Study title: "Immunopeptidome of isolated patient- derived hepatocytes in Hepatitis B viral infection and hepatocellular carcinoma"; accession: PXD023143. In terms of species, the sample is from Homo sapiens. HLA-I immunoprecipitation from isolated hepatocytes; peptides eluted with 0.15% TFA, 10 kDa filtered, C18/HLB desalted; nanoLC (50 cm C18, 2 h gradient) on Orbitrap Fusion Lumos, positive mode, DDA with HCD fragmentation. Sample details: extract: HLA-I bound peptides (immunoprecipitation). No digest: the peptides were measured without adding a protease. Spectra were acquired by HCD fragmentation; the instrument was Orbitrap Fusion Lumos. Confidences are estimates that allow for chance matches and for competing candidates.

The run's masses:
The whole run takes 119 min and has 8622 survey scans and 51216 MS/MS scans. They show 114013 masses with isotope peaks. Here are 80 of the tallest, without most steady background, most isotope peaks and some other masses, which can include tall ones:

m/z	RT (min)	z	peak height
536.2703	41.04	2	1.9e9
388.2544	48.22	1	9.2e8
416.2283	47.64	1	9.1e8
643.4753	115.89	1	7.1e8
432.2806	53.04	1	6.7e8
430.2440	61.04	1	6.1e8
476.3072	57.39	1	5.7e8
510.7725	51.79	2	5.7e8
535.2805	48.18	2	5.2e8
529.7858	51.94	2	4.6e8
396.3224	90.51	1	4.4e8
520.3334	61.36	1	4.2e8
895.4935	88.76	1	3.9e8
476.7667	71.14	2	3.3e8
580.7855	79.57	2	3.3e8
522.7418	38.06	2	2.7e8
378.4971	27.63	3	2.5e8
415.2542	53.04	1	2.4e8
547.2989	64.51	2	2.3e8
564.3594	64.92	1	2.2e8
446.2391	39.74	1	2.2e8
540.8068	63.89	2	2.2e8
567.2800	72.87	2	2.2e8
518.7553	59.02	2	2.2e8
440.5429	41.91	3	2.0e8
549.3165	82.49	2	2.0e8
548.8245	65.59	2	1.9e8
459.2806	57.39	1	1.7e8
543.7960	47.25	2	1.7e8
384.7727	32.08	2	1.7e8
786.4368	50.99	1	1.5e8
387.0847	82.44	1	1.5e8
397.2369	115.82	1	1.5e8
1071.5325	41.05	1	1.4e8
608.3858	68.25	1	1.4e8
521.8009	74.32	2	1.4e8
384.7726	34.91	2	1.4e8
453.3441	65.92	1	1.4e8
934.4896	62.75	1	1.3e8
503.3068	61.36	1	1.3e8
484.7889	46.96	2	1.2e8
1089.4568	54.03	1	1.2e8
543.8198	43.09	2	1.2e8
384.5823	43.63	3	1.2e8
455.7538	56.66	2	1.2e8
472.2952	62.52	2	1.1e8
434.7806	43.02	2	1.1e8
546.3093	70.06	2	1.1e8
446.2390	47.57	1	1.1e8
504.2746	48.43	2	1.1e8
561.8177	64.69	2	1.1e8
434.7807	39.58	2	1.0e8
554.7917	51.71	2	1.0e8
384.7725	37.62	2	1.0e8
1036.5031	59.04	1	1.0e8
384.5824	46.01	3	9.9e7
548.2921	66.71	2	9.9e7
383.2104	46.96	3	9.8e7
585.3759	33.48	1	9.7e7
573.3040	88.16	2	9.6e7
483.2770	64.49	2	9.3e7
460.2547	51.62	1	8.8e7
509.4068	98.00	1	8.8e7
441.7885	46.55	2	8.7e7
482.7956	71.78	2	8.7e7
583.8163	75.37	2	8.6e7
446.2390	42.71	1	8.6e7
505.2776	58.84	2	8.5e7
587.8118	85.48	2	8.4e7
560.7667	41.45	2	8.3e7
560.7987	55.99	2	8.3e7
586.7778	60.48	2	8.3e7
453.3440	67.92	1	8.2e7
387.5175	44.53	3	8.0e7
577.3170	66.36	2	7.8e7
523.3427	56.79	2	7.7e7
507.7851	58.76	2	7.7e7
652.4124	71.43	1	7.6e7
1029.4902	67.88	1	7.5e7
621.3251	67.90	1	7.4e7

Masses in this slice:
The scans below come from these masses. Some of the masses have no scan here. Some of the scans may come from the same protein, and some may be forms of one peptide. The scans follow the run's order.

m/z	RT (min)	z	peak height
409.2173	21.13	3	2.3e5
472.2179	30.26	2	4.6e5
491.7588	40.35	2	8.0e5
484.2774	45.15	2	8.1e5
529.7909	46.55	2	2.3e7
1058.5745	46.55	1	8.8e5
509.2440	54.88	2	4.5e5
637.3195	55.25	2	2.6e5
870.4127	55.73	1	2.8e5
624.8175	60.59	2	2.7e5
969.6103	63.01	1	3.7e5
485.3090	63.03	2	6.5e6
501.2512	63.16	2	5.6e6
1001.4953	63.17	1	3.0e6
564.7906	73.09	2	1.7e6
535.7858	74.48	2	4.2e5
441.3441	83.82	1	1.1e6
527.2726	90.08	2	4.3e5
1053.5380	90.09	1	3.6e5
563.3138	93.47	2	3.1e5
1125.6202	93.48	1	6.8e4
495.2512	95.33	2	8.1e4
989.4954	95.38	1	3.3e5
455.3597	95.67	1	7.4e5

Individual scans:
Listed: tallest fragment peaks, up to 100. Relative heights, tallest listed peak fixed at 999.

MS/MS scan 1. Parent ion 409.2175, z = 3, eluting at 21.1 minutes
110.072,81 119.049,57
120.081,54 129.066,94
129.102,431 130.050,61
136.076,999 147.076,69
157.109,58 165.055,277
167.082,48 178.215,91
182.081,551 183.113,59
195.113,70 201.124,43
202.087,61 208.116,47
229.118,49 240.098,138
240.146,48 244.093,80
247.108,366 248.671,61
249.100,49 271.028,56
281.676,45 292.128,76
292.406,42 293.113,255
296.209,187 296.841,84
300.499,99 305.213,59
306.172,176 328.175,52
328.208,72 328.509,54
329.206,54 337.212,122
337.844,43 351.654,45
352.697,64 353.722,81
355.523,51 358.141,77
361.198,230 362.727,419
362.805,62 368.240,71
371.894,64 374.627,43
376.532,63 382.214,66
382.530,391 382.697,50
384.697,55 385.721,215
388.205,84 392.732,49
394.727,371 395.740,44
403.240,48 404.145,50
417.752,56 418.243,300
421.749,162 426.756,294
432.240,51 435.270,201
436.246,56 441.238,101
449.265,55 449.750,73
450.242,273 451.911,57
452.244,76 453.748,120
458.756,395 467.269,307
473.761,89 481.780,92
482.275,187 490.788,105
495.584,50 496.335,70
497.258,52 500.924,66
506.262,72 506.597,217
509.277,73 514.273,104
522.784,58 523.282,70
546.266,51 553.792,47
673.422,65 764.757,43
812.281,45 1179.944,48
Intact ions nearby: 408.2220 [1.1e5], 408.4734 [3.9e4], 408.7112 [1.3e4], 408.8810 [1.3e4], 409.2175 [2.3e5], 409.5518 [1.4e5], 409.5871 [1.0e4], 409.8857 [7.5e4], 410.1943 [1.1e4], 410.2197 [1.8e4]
Proposed sequence: RM[+15.9949]KKLDQQY 99%
Protein: Sin3 histone deacetylase corepressor complex component SDS3 (SUDS3, Q9H7L9)
Labelled peaks: 182.081 = y1; 432.240 = b3; 673.422 = b5; 337.212 = b5^2; 394.727 = b6^2; 458.756 = b7^2; 522.784 = b8^2; 292.128 = y2-H2O; 293.113 = y2-NH3; 240.146 = b2-CH4SO; 368.240 = b3-CH4SO; 496.335 = b4-CH4SO; 328.208 = b5-H2O^2; 385.721 = b6-H2O^2; 449.750 = b7-H2O^2; 450.242 = b7-NH3^2; 514.273 = b8-NH3^2; 136.076 = imm(Y); 523.282 = b8^2 M+1

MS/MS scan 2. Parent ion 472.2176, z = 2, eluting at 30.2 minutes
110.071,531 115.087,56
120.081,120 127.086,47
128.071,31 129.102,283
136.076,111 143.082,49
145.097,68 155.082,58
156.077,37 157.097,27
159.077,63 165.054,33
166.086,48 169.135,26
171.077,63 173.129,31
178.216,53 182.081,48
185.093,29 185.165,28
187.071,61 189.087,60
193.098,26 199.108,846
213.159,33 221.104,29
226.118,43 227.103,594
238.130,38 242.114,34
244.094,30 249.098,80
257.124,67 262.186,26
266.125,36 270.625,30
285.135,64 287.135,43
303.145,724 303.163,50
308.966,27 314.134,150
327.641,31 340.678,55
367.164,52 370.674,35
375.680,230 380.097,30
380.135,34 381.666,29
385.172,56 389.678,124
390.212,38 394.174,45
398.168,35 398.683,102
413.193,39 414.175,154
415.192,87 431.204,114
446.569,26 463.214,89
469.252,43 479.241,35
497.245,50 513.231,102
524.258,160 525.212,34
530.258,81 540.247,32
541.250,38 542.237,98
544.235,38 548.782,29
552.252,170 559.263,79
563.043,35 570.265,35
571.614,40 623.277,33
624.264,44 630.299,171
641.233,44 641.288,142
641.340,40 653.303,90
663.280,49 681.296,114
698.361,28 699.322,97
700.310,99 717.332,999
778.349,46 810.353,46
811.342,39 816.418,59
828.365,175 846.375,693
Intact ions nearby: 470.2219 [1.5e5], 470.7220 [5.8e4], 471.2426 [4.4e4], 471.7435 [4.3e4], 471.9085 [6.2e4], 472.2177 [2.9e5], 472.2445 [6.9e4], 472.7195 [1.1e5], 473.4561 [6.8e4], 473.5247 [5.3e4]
Proposed sequence: PESAQQHF 99%
Protein: E3 SUMO-protein ligase ZNF451 (ZNF451, Q9Y4E5)
Labelled peaks: 166.086 = y1; 303.145 = y2; 431.204 = y3; 559.263 = y4; 630.299 = y5; 717.332 = y6; 846.375 = y7; 227.103 = b2; 314.134 = b3; 385.172 = b4; 513.231 = b5; 641.288 = b6; 778.349 = b7; 389.678 = b7^2; 285.135 = y2-H2O; 413.193 = y3-H2O; 414.175 = y3-NH3; 541.250 = y4-H2O; 542.237 = y4-NH3; 699.322 = y6-H2O; 700.310 = y6-NH3; 828.365 = y7-H2O; 367.164 = b4-H2O; 623.277 = b6-H2O; 624.264 = b6-NH3; 199.108 = a2; 463.214 = precursor-H2O^2; 159.077 = internal SA; 238.130 = internal QH-CO; 257.124 = internal QQ; 266.125 = internal QH; 287.135 = internal SAQ; 415.192 = internal SAQQ; 110.071 = imm(H); 120.081 = imm(F)

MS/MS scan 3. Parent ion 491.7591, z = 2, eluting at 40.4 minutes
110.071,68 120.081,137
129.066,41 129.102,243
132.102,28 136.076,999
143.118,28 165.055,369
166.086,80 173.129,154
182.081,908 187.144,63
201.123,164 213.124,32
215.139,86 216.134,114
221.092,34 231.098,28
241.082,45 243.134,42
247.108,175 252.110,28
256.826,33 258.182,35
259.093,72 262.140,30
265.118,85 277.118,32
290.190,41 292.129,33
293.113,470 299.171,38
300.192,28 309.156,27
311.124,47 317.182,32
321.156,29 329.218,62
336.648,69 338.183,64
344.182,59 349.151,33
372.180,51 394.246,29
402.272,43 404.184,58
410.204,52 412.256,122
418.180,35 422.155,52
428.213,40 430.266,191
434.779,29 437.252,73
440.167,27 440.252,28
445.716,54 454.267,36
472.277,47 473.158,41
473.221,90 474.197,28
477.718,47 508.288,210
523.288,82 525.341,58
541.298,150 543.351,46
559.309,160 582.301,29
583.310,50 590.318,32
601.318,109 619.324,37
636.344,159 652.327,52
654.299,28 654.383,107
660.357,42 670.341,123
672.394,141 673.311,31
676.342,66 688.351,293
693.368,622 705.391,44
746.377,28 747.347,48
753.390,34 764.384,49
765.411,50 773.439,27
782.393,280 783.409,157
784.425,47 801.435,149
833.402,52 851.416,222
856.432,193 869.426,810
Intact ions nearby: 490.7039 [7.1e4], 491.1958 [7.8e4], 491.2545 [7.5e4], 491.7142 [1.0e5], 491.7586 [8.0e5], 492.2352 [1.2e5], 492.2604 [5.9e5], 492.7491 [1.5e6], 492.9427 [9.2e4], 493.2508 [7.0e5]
Proposed sequence: ISKTIEEY 99%
Protein: Phosphoglucomutase-like protein 5 (PGM5, Q15124) (or a close relative)
Labelled peaks: 182.081 = y1; 311.124 = y2; 440.167 = y3; 654.299 = y5; 782.393 = y6; 869.426 = y7; 201.123 = b2; 329.218 = b3; 430.266 = b4; 543.351 = b5; 672.394 = b6; 801.435 = b7; 293.113 = y2-H2O; 422.155 = y3-H2O; 764.384 = y6-H2O; 851.416 = y7-H2O; 412.256 = b4-H2O; 525.341 = b5-H2O; 654.383 = b6-H2O; 173.129 = a2; 402.272 = a4; 773.439 = a7; 187.144 = internal TI-CO; 215.139 = internal TI; 216.134 = internal SK; 231.098 = internal EE-CO; 241.082 = internal EE-H2O; 243.134 = internal IE; 259.093 = internal EE; 299.171 = internal SKT-H2O; 317.182 = internal SKT; 344.182 = internal TIE; 472.277 = internal KTIE; 473.221 = internal TIEE; 136.076 = imm(Y)
Apparently also in the isolation window: GAYGQAVRY (2+), giving 129.066 = b2; 292.129 = b3; 338.183 = y2; 349.151 = b4; 437.252 = y3; 508.288 = y4; 636.344 = y5; 693.368 = y6; 856.432 = y7

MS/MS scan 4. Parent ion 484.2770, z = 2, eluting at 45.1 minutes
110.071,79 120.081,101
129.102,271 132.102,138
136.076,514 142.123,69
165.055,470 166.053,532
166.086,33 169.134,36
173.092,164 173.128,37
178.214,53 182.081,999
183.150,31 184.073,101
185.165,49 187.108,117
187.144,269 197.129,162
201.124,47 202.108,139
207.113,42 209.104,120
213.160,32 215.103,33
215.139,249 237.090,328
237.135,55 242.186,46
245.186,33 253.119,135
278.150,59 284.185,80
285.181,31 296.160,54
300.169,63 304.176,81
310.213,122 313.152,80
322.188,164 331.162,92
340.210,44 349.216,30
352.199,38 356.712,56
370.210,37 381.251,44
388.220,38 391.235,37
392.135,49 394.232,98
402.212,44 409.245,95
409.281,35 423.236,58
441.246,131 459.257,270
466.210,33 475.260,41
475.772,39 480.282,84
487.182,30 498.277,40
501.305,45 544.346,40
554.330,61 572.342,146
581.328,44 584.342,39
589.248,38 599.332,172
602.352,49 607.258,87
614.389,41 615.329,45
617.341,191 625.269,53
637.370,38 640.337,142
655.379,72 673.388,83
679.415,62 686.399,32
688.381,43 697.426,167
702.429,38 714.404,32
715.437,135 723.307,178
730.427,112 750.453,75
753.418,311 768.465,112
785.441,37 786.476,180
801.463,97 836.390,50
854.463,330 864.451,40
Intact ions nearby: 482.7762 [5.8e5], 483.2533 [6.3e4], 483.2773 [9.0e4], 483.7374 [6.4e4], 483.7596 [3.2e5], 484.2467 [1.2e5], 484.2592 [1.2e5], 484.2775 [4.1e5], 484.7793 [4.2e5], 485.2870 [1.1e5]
Proposed sequence: ITIKGTTAY 99%
Protein: ATP-binding cassette sub-family C member 2 (ABCC2, Q92887)
Labelled peaks: 182.081 = y1; 253.119 = y2; 640.337 = y6; 753.418 = y7; 854.463 = y8; 215.139 = b2; 614.389 = b6; 715.437 = b7; 786.476 = b8; 197.129 = b2-H2O; 310.213 = b3-H2O; 697.426 = b7-H2O; 349.216 = b7-H2O^2; 768.465 = b8-H2O; 187.144 = a2; 331.162 = internal GTTA; 388.220 = internal KGTT; 136.076 = imm(Y)

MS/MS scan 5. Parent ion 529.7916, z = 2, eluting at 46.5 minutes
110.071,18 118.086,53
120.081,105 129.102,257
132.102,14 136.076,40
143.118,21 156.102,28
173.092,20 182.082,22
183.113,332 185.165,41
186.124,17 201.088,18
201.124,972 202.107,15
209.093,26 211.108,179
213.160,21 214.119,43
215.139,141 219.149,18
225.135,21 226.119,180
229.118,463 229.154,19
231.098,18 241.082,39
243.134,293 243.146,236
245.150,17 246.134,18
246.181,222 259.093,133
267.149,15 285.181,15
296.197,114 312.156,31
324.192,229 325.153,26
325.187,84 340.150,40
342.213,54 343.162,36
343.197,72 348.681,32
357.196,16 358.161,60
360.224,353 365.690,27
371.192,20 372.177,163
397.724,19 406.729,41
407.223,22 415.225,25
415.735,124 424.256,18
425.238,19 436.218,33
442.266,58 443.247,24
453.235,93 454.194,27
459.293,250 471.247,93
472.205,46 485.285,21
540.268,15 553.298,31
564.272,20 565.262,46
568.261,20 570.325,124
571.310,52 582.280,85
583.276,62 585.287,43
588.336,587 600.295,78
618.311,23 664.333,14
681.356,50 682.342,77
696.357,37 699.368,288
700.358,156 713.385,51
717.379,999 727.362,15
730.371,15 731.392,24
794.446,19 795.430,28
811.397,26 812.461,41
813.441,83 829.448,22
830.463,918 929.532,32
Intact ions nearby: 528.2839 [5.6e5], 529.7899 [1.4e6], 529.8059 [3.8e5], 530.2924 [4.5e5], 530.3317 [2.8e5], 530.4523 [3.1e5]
Proposed sequence: EVIEEVNKV 99%
Protein: Shootin-1 (SHTN1, A0MZ66)
Labelled peaks: 118.086 = y1; 246.181 = y2; 360.224 = y3; 459.293 = y4; 588.336 = y5; 717.379 = y6; 830.463 = y7; 415.735 = y7^2; 929.532 = y8; 229.118 = b2; 471.247 = b4; 229.154 = y2-NH3; 342.213 = y3-H2O; 343.197 = y3-NH3; 442.266 = y4-NH3; 570.325 = y5-H2O; 571.310 = y5-NH3; 700.358 = y6-NH3; 813.441 = y7-NH3; 406.729 = y7-H2O^2; 407.223 = y7-NH3^2; 211.108 = b2-H2O; 324.192 = b3-H2O; 453.235 = b4-H2O; 582.280 = b5-H2O; 201.124 = a2; 443.247 = a4; 185.165 = internal VI-CO; 186.124 = internal VN-CO; 213.160 = internal VI; 214.119 = internal VN; 215.139 = internal IE-CO; 231.098 = internal EE-CO; 241.082 = internal EE-H2O; 243.134 = internal IE; 243.146 = internal NK; 259.093 = internal EE; 325.153 = internal EVN-H2O; 340.150 = internal EEV-H2O; 343.162 = internal EVN; 358.161 = internal EEV; 372.177 = internal IEE; 472.205 = internal EEVN

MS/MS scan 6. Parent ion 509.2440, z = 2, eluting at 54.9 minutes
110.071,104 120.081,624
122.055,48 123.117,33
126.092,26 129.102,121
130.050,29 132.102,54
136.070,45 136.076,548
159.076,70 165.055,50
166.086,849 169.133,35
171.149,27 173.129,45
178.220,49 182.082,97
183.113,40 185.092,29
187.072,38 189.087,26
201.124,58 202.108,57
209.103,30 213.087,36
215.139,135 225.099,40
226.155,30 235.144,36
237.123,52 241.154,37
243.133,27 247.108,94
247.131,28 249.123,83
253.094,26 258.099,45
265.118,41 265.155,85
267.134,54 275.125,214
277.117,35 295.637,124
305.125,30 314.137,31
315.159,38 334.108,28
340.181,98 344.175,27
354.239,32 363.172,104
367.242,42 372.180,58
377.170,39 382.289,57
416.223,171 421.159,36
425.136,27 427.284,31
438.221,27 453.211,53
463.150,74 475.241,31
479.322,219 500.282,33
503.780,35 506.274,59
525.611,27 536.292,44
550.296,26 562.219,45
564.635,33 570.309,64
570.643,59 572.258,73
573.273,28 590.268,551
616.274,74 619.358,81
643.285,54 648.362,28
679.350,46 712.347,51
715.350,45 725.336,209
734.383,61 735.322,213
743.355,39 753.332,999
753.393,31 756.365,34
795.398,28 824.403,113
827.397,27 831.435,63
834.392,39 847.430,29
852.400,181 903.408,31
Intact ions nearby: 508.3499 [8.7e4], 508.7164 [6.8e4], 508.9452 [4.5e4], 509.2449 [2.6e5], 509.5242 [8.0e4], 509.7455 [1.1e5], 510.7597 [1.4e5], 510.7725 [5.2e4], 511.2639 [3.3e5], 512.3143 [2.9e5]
Proposed sequence: HHSIDYVF 99%
Protein: E3 SUMO-protein ligase ZNF451 (ZNF451, Q9Y4E5)
Labelled peaks: 166.086 = y1; 265.155 = y2; 743.355 = y6; 275.125 = b2; 475.241 = b4; 590.268 = b5; 295.637 = b5^2; 753.332 = b6; 377.170 = b6^2; 852.400 = b7; 572.258 = b5-H2O; 735.322 = b6-H2O; 834.392 = b7-H2O; 247.131 = a2; 725.336 = a6; 824.403 = a7; 173.129 = internal SI-CO; 183.113 = internal SI-H2O; 201.124 = internal SI; 225.099 = internal HS; 453.211 = internal HSID; 110.071 = imm(H); 120.081 = imm(F); 136.076 = imm(Y)

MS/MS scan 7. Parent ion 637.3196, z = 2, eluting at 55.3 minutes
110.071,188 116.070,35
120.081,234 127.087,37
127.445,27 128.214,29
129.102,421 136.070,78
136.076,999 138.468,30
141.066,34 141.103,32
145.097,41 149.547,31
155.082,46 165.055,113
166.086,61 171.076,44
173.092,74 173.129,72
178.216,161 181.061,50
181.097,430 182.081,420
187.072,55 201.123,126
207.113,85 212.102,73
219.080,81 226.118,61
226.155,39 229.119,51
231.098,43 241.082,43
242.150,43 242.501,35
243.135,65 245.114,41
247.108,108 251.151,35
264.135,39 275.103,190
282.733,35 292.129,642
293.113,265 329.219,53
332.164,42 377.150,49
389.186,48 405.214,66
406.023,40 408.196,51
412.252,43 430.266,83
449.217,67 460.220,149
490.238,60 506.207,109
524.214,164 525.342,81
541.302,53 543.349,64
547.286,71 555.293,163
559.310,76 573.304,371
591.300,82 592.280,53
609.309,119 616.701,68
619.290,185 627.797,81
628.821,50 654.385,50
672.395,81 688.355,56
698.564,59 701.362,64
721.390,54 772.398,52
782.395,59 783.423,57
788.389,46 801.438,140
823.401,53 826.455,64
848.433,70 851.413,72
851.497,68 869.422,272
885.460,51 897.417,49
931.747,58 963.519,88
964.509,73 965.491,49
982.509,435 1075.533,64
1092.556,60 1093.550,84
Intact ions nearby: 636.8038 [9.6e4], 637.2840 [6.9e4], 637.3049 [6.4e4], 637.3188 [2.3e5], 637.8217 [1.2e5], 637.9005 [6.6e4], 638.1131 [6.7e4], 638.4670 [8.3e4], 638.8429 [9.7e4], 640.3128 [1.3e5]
Against scan 3, the neutral mass is about 291.12 Da heavier. The peaks in common include that scan's y1, y6 and y7. Shifted by that mass: that scan's b4 to 721.390 (b6 here), b6 to 963.519 (b8 here), b7 to 1092.556 (b9 here).
Proposed sequence: YQISKTIEEY 99%
Protein: Phosphoglucomutase-like protein 5 (PGM5, Q15124)
Labelled peaks: 182.081 = y1; 782.395 = y6; 869.422 = y7; 982.509 = y8; 292.129 = b2; 405.214 = b3; 721.390 = b6; 963.519 = b8; 1092.556 = b9; 293.113 = y2-H2O; 851.413 = y7-H2O; 964.509 = y8-H2O; 965.491 = y8-NH3; 1093.550 = y9-NH3; 275.103 = b2-NH3; 1075.533 = b9-NH3; 264.135 = a2; 329.219 = internal ISK; 430.266 = internal ISKT; 136.076 = imm(Y)

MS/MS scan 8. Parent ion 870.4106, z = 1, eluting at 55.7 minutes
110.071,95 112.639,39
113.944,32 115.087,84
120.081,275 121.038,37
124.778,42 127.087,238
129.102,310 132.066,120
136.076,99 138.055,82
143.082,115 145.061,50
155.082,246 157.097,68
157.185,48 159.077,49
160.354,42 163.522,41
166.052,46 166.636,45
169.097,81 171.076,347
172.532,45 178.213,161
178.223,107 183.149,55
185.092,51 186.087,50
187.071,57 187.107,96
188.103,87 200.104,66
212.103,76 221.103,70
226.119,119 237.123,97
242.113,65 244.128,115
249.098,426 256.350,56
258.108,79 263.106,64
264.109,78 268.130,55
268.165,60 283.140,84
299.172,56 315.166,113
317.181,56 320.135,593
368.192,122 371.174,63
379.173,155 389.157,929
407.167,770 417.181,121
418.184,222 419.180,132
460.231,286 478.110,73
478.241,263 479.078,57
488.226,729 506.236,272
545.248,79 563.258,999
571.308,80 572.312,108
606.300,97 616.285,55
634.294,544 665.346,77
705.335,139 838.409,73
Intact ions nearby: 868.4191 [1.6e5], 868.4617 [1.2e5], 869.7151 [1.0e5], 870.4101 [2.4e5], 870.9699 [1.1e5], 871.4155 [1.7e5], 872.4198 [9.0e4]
Proposed sequence: [-17.0265]-QHASVGAAF 99%
Protein: Angiomotin (AMOT, Q4VCS5)
Labelled peaks: 237.123 = y2; 249.098 = b2; 320.135 = b3; 407.167 = b4; 506.236 = b5; 563.258 = b6; 634.294 = b7; 705.335 = b8; 389.157 = b4-H2O; 488.226 = b5-H2O; 545.248 = b6-H2O; 616.285 = b7-H2O; 221.103 = a2; 379.173 = a4; 478.241 = a5; 606.300 = a7; 115.087 = internal AA-CO; 129.102 = internal VG-CO; 143.082 = internal AA; 157.097 = internal VG; 159.077 = internal AS; 169.097 = internal SV-H2O; 187.107 = internal SV; 200.104 = internal GAA; 226.119 = internal SVG-H2O; 244.128 = internal SVG; 299.172 = internal VGAA; 315.166 = internal ASVG; 110.071 = imm(H); 120.081 = imm(F)

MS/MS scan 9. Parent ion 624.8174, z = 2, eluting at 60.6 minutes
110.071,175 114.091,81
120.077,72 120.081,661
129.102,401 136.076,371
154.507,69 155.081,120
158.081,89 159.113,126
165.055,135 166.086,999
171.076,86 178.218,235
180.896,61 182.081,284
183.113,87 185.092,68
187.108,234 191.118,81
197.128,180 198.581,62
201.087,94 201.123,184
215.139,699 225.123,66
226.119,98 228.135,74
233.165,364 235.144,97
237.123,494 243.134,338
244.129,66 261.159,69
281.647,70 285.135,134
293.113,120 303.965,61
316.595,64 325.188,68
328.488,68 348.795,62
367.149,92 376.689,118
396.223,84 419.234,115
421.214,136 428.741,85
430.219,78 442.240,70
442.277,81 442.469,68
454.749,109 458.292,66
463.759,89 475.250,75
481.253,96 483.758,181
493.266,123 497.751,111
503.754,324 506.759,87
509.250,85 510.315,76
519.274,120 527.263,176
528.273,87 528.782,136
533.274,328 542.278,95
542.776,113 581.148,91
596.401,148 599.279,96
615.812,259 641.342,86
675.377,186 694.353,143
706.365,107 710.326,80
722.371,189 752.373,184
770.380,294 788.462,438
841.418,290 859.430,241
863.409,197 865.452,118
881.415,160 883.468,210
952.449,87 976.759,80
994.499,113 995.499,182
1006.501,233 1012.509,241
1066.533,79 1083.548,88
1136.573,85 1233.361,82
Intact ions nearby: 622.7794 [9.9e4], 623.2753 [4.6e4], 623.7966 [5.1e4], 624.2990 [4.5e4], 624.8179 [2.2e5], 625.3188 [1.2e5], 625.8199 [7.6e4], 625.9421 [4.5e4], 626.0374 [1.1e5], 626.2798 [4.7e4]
Proposed sequence: ELFHKDIEAF 99%
Protein: Intermembrane lipid transfer protein VPS13A (VPS13A, Q96RL7)
Labelled peaks: 166.086 = y1; 237.123 = y2; 722.371 = y6; 859.430 = y7; 430.219 = y7^2; 1006.501 = y8; 503.754 = y8^2; 243.134 = b2; 527.263 = b4; 770.380 = b6; 883.468 = b7; 442.240 = b7^2; 1012.509 = b8; 506.759 = b8^2; 1083.548 = b9; 542.278 = b9^2; 841.418 = y7-H2O; 421.214 = y7-H2O^2; 225.123 = b2-H2O; 509.250 = b4-H2O; 752.373 = b6-H2O; 376.689 = b6-H2O^2; 865.452 = b7-H2O; 994.499 = b8-H2O; 497.751 = b8-H2O^2; 533.274 = b9-H2O^2; 215.139 = a2; 615.812 = precursor-H2O^2; 201.087 = internal EA; 233.165 = internal LF-CO; 244.129 = internal KD; 261.159 = internal LF; 285.135 = internal FH; 110.071 = imm(H); 120.081 = imm(F); 542.776 = b9^2 M+1

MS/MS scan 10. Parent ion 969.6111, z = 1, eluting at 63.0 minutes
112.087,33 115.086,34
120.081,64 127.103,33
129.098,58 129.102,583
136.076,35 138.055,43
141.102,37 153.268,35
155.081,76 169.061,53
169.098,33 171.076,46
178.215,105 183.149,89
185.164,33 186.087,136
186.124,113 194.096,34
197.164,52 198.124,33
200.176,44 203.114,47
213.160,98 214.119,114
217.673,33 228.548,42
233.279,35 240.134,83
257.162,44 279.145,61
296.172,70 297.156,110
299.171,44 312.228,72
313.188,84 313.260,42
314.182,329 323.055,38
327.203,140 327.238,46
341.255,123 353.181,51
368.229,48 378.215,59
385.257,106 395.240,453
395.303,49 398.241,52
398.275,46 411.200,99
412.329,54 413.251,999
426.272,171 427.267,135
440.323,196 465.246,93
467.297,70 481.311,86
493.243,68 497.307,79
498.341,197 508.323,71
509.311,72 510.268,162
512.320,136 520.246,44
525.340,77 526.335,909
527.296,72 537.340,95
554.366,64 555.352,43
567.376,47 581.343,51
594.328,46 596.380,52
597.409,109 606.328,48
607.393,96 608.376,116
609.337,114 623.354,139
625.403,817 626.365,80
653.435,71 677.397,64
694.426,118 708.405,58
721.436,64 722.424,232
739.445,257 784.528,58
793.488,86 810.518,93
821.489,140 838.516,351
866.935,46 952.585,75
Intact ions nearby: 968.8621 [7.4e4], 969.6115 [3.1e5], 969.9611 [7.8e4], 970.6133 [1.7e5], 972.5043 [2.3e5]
Proposed sequence: GQKVLVNVL 99%
Protein: Sorting nexin-17 (SNX17, Q15036)
Labelled peaks: 784.528 = y7; 186.087 = b2; 314.182 = b3; 413.251 = b4; 526.335 = b5; 625.403 = b6; 739.445 = b7; 838.516 = b8; 213.160 = y2-H2O; 327.203 = y3-H2O; 426.272 = y4-H2O; 395.240 = b4-H2O; 508.323 = b5-H2O; 509.311 = b5-NH3; 607.393 = b6-H2O; 608.376 = b6-NH3; 721.436 = b7-H2O; 722.424 = b7-NH3; 821.489 = b8-NH3; 385.257 = a4; 498.341 = a5; 597.409 = a6; 810.518 = a8; 952.585 = precursor-NH3; 186.124 = internal VN-CO; 214.119 = internal VN; 257.162 = internal QK; 312.228 = internal VLV; 313.188 = internal VNV; 341.255 = internal KVL; 440.323 = internal KVLV

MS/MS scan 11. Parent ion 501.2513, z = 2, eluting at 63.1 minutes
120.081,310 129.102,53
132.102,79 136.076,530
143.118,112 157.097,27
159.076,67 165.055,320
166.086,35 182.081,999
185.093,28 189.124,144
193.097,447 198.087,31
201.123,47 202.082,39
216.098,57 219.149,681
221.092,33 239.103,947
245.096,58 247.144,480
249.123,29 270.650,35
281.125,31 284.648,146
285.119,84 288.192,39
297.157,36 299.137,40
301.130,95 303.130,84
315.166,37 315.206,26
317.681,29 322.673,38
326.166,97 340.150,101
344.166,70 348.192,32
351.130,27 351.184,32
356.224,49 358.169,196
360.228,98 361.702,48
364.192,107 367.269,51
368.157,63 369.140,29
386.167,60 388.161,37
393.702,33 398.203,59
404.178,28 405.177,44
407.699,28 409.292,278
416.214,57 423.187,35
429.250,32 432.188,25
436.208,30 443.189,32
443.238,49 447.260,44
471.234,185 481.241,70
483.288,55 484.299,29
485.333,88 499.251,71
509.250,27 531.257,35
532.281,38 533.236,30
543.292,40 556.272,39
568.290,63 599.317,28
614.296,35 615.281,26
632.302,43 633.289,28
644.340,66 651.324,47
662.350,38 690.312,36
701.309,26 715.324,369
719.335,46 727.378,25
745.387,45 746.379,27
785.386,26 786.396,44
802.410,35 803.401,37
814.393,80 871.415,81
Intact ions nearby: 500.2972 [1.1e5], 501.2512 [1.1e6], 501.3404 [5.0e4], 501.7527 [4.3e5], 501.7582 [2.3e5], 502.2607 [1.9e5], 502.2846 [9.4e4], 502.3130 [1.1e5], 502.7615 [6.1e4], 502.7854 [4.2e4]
Proposed sequence: FVISNTTGY 99%
Protein: Protein farnesyltransferase/geranylgeranyltransferase type-1 subunit alpha (FNTA, P49354)
Labelled peaks: 182.081 = y1; 239.103 = y2; 340.150 = y3; 247.144 = b2; 360.228 = b3; 447.260 = b4; 662.350 = b6; 221.092 = y2-H2O; 423.187 = y4-H2O; 429.250 = b4-H2O; 543.292 = b5-H2O; 644.340 = b6-H2O; 745.387 = b7-H2O; 746.379 = b7-NH3; 802.410 = b8-H2O; 803.401 = b8-NH3; 219.149 = a2; 159.076 = internal TG; 198.087 = internal NT-H2O; 201.123 = internal IS; 202.082 = internal SN; 216.098 = internal NT; 285.119 = internal SNT-H2O; 297.157 = internal ISN-H2O; 303.130 = internal SNT; 315.166 = internal ISN; 404.178 = internal SNTT; 416.214 = internal ISNT; 120.081 = imm(F); 136.076 = imm(Y)
Apparently also in the isolation window: YHGIPM[+15.9949]VGI (2+), giving 132.102 = y1; 189.124 = y2; 288.192 = y3; 301.130 = b2; 471.234 = b4; 532.281 = y5; 568.290 = b5; 715.324 = b6; 814.393 = b7; 871.415 = b8

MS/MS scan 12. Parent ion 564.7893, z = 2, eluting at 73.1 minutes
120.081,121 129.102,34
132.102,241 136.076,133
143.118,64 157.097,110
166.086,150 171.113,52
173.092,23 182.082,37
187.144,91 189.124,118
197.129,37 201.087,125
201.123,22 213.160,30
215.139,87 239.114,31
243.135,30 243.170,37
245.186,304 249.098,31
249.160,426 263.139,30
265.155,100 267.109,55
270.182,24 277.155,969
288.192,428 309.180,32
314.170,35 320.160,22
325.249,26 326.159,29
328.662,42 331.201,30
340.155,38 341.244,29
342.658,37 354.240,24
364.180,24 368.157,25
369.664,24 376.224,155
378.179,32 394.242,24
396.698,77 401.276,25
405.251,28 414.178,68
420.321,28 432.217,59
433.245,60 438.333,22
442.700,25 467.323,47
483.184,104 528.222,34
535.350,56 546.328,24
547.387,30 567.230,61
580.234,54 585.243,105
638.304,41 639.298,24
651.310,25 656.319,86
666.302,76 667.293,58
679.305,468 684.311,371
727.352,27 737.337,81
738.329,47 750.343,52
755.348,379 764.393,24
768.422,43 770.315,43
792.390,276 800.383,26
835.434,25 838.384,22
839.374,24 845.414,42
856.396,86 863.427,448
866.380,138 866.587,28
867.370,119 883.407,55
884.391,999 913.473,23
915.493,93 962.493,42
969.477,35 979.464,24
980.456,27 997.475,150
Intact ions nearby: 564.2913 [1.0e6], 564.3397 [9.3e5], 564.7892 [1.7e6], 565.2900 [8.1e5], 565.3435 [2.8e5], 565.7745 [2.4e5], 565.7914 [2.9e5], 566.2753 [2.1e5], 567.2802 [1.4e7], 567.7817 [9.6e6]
Proposed sequence: EHFNGVAELL 99%
Protein: Serine/threonine-protein phosphatase 2A 56 kDa regulatory subunit alpha isoform (PPP2R5A, Q15172) (or a close relative)
Labelled peaks: 132.102 = y1; 245.186 = y2; 267.109 = b2; 414.178 = b3; 528.222 = b4; 585.243 = b5; 684.311 = b6; 342.658 = b6^2; 755.348 = b7; 378.179 = b7^2; 884.391 = b8; 442.700 = b8^2; 997.475 = b9; 249.098 = b2-H2O; 567.230 = b5-H2O; 666.302 = b6-H2O; 737.337 = b7-H2O; 369.664 = b7-NH3^2; 866.380 = b8-H2O; 867.370 = b8-NH3; 979.464 = b9-H2O; 980.456 = b9-NH3; 239.114 = a2; 656.319 = a6; 727.352 = a7; 856.396 = a8; 969.477 = a9; 314.170 = internal AEL; 120.081 = imm(F)
Apparently also in the isolation window: THEDPVIAVF (2+), giving 166.086 = y1; 265.155 = y2; 368.157 = b3; 483.184 = b4; 580.234 = b5; 679.305 = b6; 792.390 = b7; 863.427 = b8; 962.493 = b9

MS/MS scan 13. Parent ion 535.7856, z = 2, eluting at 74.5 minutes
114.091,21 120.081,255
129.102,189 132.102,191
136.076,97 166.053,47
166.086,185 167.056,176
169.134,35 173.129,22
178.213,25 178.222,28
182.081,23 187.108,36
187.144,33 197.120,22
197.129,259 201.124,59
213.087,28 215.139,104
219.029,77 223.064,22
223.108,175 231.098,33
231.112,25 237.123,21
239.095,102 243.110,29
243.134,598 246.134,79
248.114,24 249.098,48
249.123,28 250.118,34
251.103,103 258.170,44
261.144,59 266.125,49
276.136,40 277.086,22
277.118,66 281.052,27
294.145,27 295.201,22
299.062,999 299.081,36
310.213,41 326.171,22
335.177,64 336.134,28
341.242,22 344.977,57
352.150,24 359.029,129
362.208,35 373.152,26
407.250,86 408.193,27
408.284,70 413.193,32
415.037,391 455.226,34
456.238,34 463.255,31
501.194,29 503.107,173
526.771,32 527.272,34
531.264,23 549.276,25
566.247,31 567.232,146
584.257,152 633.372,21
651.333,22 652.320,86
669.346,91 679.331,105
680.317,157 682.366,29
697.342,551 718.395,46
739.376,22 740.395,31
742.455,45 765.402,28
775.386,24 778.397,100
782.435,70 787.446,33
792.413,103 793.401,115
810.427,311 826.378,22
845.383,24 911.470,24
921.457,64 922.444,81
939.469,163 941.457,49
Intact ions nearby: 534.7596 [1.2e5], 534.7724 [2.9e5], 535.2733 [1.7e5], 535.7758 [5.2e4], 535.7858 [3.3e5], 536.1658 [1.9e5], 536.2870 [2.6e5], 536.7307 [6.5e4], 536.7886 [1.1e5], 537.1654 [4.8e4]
Proposed sequence: QHFNGLLEI 99%
Protein: Transportin-3 (TNPO3, Q9Y5L0)
Labelled peaks: 132.102 = y1; 261.144 = y2; 266.125 = b2; 413.193 = b3; 584.257 = b5; 697.342 = b6; 810.427 = b7; 939.469 = b8; 114.091 = y1-H2O; 243.134 = y2-H2O; 248.114 = b2-H2O; 249.098 = b2-NH3; 566.247 = b5-H2O; 567.232 = b5-NH3; 679.331 = b6-H2O; 680.317 = b6-NH3; 792.413 = b7-H2O; 793.401 = b7-NH3; 921.457 = b8-H2O; 922.444 = b8-NH3; 669.346 = a6; 782.435 = a7; 911.470 = a8; 527.272 = precursor-NH3^2; 120.081 = imm(F)

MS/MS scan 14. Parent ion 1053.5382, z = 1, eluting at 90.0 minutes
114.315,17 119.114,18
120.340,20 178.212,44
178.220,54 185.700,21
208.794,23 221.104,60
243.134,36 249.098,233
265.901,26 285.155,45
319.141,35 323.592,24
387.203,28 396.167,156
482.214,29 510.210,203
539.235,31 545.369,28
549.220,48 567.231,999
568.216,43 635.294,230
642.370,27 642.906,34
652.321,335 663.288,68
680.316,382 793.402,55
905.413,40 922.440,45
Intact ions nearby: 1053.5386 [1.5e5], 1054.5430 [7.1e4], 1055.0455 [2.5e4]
Against scan 13, the neutral mass is about 17.03 Da lighter. Shifted by that mass: scan 13's b2 to 249.098, b3 to 396.167, b5 to 567.231, b6 to 680.316, b7 to 793.402.
Proposed sequence: [-17.0265]-QHFNGLLEI 99%
Protein: Transportin-3 (TNPO3, Q9Y5L0)
Labelled peaks: 249.098 = b2; 396.167 = b3; 510.210 = b4; 567.231 = b5; 680.316 = b6; 793.402 = b7; 922.440 = b8; 243.134 = y2-H2O; 549.220 = b5-H2O; 663.288 = b6-NH3; 905.413 = b8-NH3; 221.104 = a2; 482.214 = a4; 539.235 = a5; 652.321 = a6; 285.155 = internal NGL; 319.141 = internal FNG

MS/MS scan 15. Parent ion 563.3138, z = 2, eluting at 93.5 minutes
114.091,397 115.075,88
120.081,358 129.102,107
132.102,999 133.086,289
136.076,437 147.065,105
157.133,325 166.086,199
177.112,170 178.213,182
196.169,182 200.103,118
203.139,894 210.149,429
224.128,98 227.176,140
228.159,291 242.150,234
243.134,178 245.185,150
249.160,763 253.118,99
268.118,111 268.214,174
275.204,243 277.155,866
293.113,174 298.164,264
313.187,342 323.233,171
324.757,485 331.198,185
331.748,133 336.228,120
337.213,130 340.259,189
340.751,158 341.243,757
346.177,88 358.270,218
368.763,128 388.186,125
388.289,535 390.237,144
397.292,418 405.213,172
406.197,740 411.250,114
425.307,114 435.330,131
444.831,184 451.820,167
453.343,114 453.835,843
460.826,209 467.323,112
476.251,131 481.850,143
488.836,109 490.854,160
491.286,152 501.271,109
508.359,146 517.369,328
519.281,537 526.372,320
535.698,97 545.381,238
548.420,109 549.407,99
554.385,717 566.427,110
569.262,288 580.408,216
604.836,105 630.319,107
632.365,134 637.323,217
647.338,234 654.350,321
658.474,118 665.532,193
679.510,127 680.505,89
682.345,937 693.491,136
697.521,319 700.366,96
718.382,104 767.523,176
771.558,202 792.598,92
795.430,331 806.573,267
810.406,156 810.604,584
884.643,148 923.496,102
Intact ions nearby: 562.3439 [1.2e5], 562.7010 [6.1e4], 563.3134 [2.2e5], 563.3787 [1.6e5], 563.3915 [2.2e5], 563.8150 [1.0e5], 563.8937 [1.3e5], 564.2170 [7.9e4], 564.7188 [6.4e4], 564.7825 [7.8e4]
Proposed sequence: IYLEYLQAI 99%
Protein: ATP-binding cassette sub-family C member 2 (ABCC2, Q92887)
Labelled peaks: 132.102 = y1; 203.139 = y2; 331.198 = y3; 277.155 = b2; 390.237 = b3; 519.281 = b4; 682.345 = b5; 795.430 = b6; 923.496 = b7; 114.091 = y1-H2O; 313.187 = y3-H2O; 718.382 = y6-H2O; 501.271 = b4-H2O; 249.160 = a2; 491.286 = a4; 654.350 = a5; 388.186 = internal YLE-H2O; 405.213 = internal YLQ; 406.197 = internal YLE; 476.251 = internal YLQA; 569.262 = internal YLEY; 136.076 = imm(Y)

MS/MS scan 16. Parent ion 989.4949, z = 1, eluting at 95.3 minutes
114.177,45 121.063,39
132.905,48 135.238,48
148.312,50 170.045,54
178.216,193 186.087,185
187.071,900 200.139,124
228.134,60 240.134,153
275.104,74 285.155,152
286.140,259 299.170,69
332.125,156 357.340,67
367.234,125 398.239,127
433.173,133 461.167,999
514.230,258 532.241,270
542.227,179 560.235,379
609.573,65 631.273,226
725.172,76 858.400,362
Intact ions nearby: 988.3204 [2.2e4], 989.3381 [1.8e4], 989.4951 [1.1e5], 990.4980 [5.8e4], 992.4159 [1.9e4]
Proposed sequence: [-17.0265]-QYGEVANLL 99%
Protein: Vacuolar protein sorting-associated protein 53 homolog (VPS53, Q5VIR6)
Labelled peaks: 275.104 = b2; 332.125 = b3; 461.167 = b4; 560.235 = b5; 631.273 = b6; 858.400 = b8; 542.227 = b5-H2O; 433.173 = a4; 532.241 = a5; 186.087 = internal AN; 187.071 = internal GE; 200.139 = internal NL-CO; 228.134 = internal NL; 285.155 = internal VAN; 286.140 = internal GEV; 299.170 = internal ANL; 398.239 = internal VANL

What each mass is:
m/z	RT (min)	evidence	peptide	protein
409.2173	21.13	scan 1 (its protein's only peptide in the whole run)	RM[+15.9949]KKLDQQY	SUDS3 (rests on one peptide)
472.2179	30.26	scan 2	PESAQQHF	ZNF451
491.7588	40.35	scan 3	ISKTIEEY	PGM5 (or a close relative)
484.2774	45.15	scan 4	ITIKGTTAY	ABCC2
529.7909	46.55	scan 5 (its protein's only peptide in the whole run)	EVIEEVNKV	SHTN1 (rests on one peptide)
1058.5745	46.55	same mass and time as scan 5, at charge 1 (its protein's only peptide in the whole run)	EVIEEVNKV	SHTN1 (rests on one peptide)
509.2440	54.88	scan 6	HHSIDYVF	ZNF451
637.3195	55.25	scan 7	YQISKTIEEY	PGM5
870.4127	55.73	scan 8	[-17.0265]-QHASVGAAF	AMOT
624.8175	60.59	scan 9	ELFHKDIEAF	VPS13A
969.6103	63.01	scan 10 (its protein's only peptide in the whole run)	GQKVLVNVL	SNX17 (rests on one peptide)
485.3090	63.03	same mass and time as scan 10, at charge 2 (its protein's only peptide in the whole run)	GQKVLVNVL	SNX17 (rests on one peptide)
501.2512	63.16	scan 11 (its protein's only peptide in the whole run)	FVISNTTGY	FNTA (rests on one peptide)
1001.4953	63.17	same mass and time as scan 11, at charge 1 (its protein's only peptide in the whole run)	FVISNTTGY	FNTA (rests on one peptide)
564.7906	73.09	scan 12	EHFNGVAELL	PPP2R5A (or a close relative)
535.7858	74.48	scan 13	QHFNGLLEI	TNPO3
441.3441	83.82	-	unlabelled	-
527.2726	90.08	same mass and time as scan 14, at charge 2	[-17.0265]-QHFNGLLEI	TNPO3
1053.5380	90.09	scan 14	[-17.0265]-QHFNGLLEI	TNPO3
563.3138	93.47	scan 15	IYLEYLQAI	ABCC2
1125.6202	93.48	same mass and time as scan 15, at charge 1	IYLEYLQAI	ABCC2
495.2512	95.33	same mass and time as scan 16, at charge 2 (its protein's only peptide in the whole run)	[-17.0265]-QYGEVANLL	VPS53 (rests on one peptide)
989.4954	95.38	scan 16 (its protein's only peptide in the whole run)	[-17.0265]-QYGEVANLL	VPS53 (rests on one peptide)
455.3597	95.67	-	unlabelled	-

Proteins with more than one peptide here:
- Scans 2 and 6: 2 peptides of E3 SUMO-protein ligase ZNF451 (ZNF451, Q9Y4E5). These scans cover residues 689-696 and 801-808 of its 1061 residues.
- Scans 3 and 7: 2 peptides of Phosphoglucomutase-like protein 5 (PGM5, Q15124). These scans cover residues 153-162 of its 567 residues. 1 of the peptides could also come from a close relative.
- Scans 4 and 15: 2 peptides of ATP-binding cassette sub-family C member 2 (ABCC2, Q92887). These scans cover residues 695-703 and 966-974 of its 1545 residues.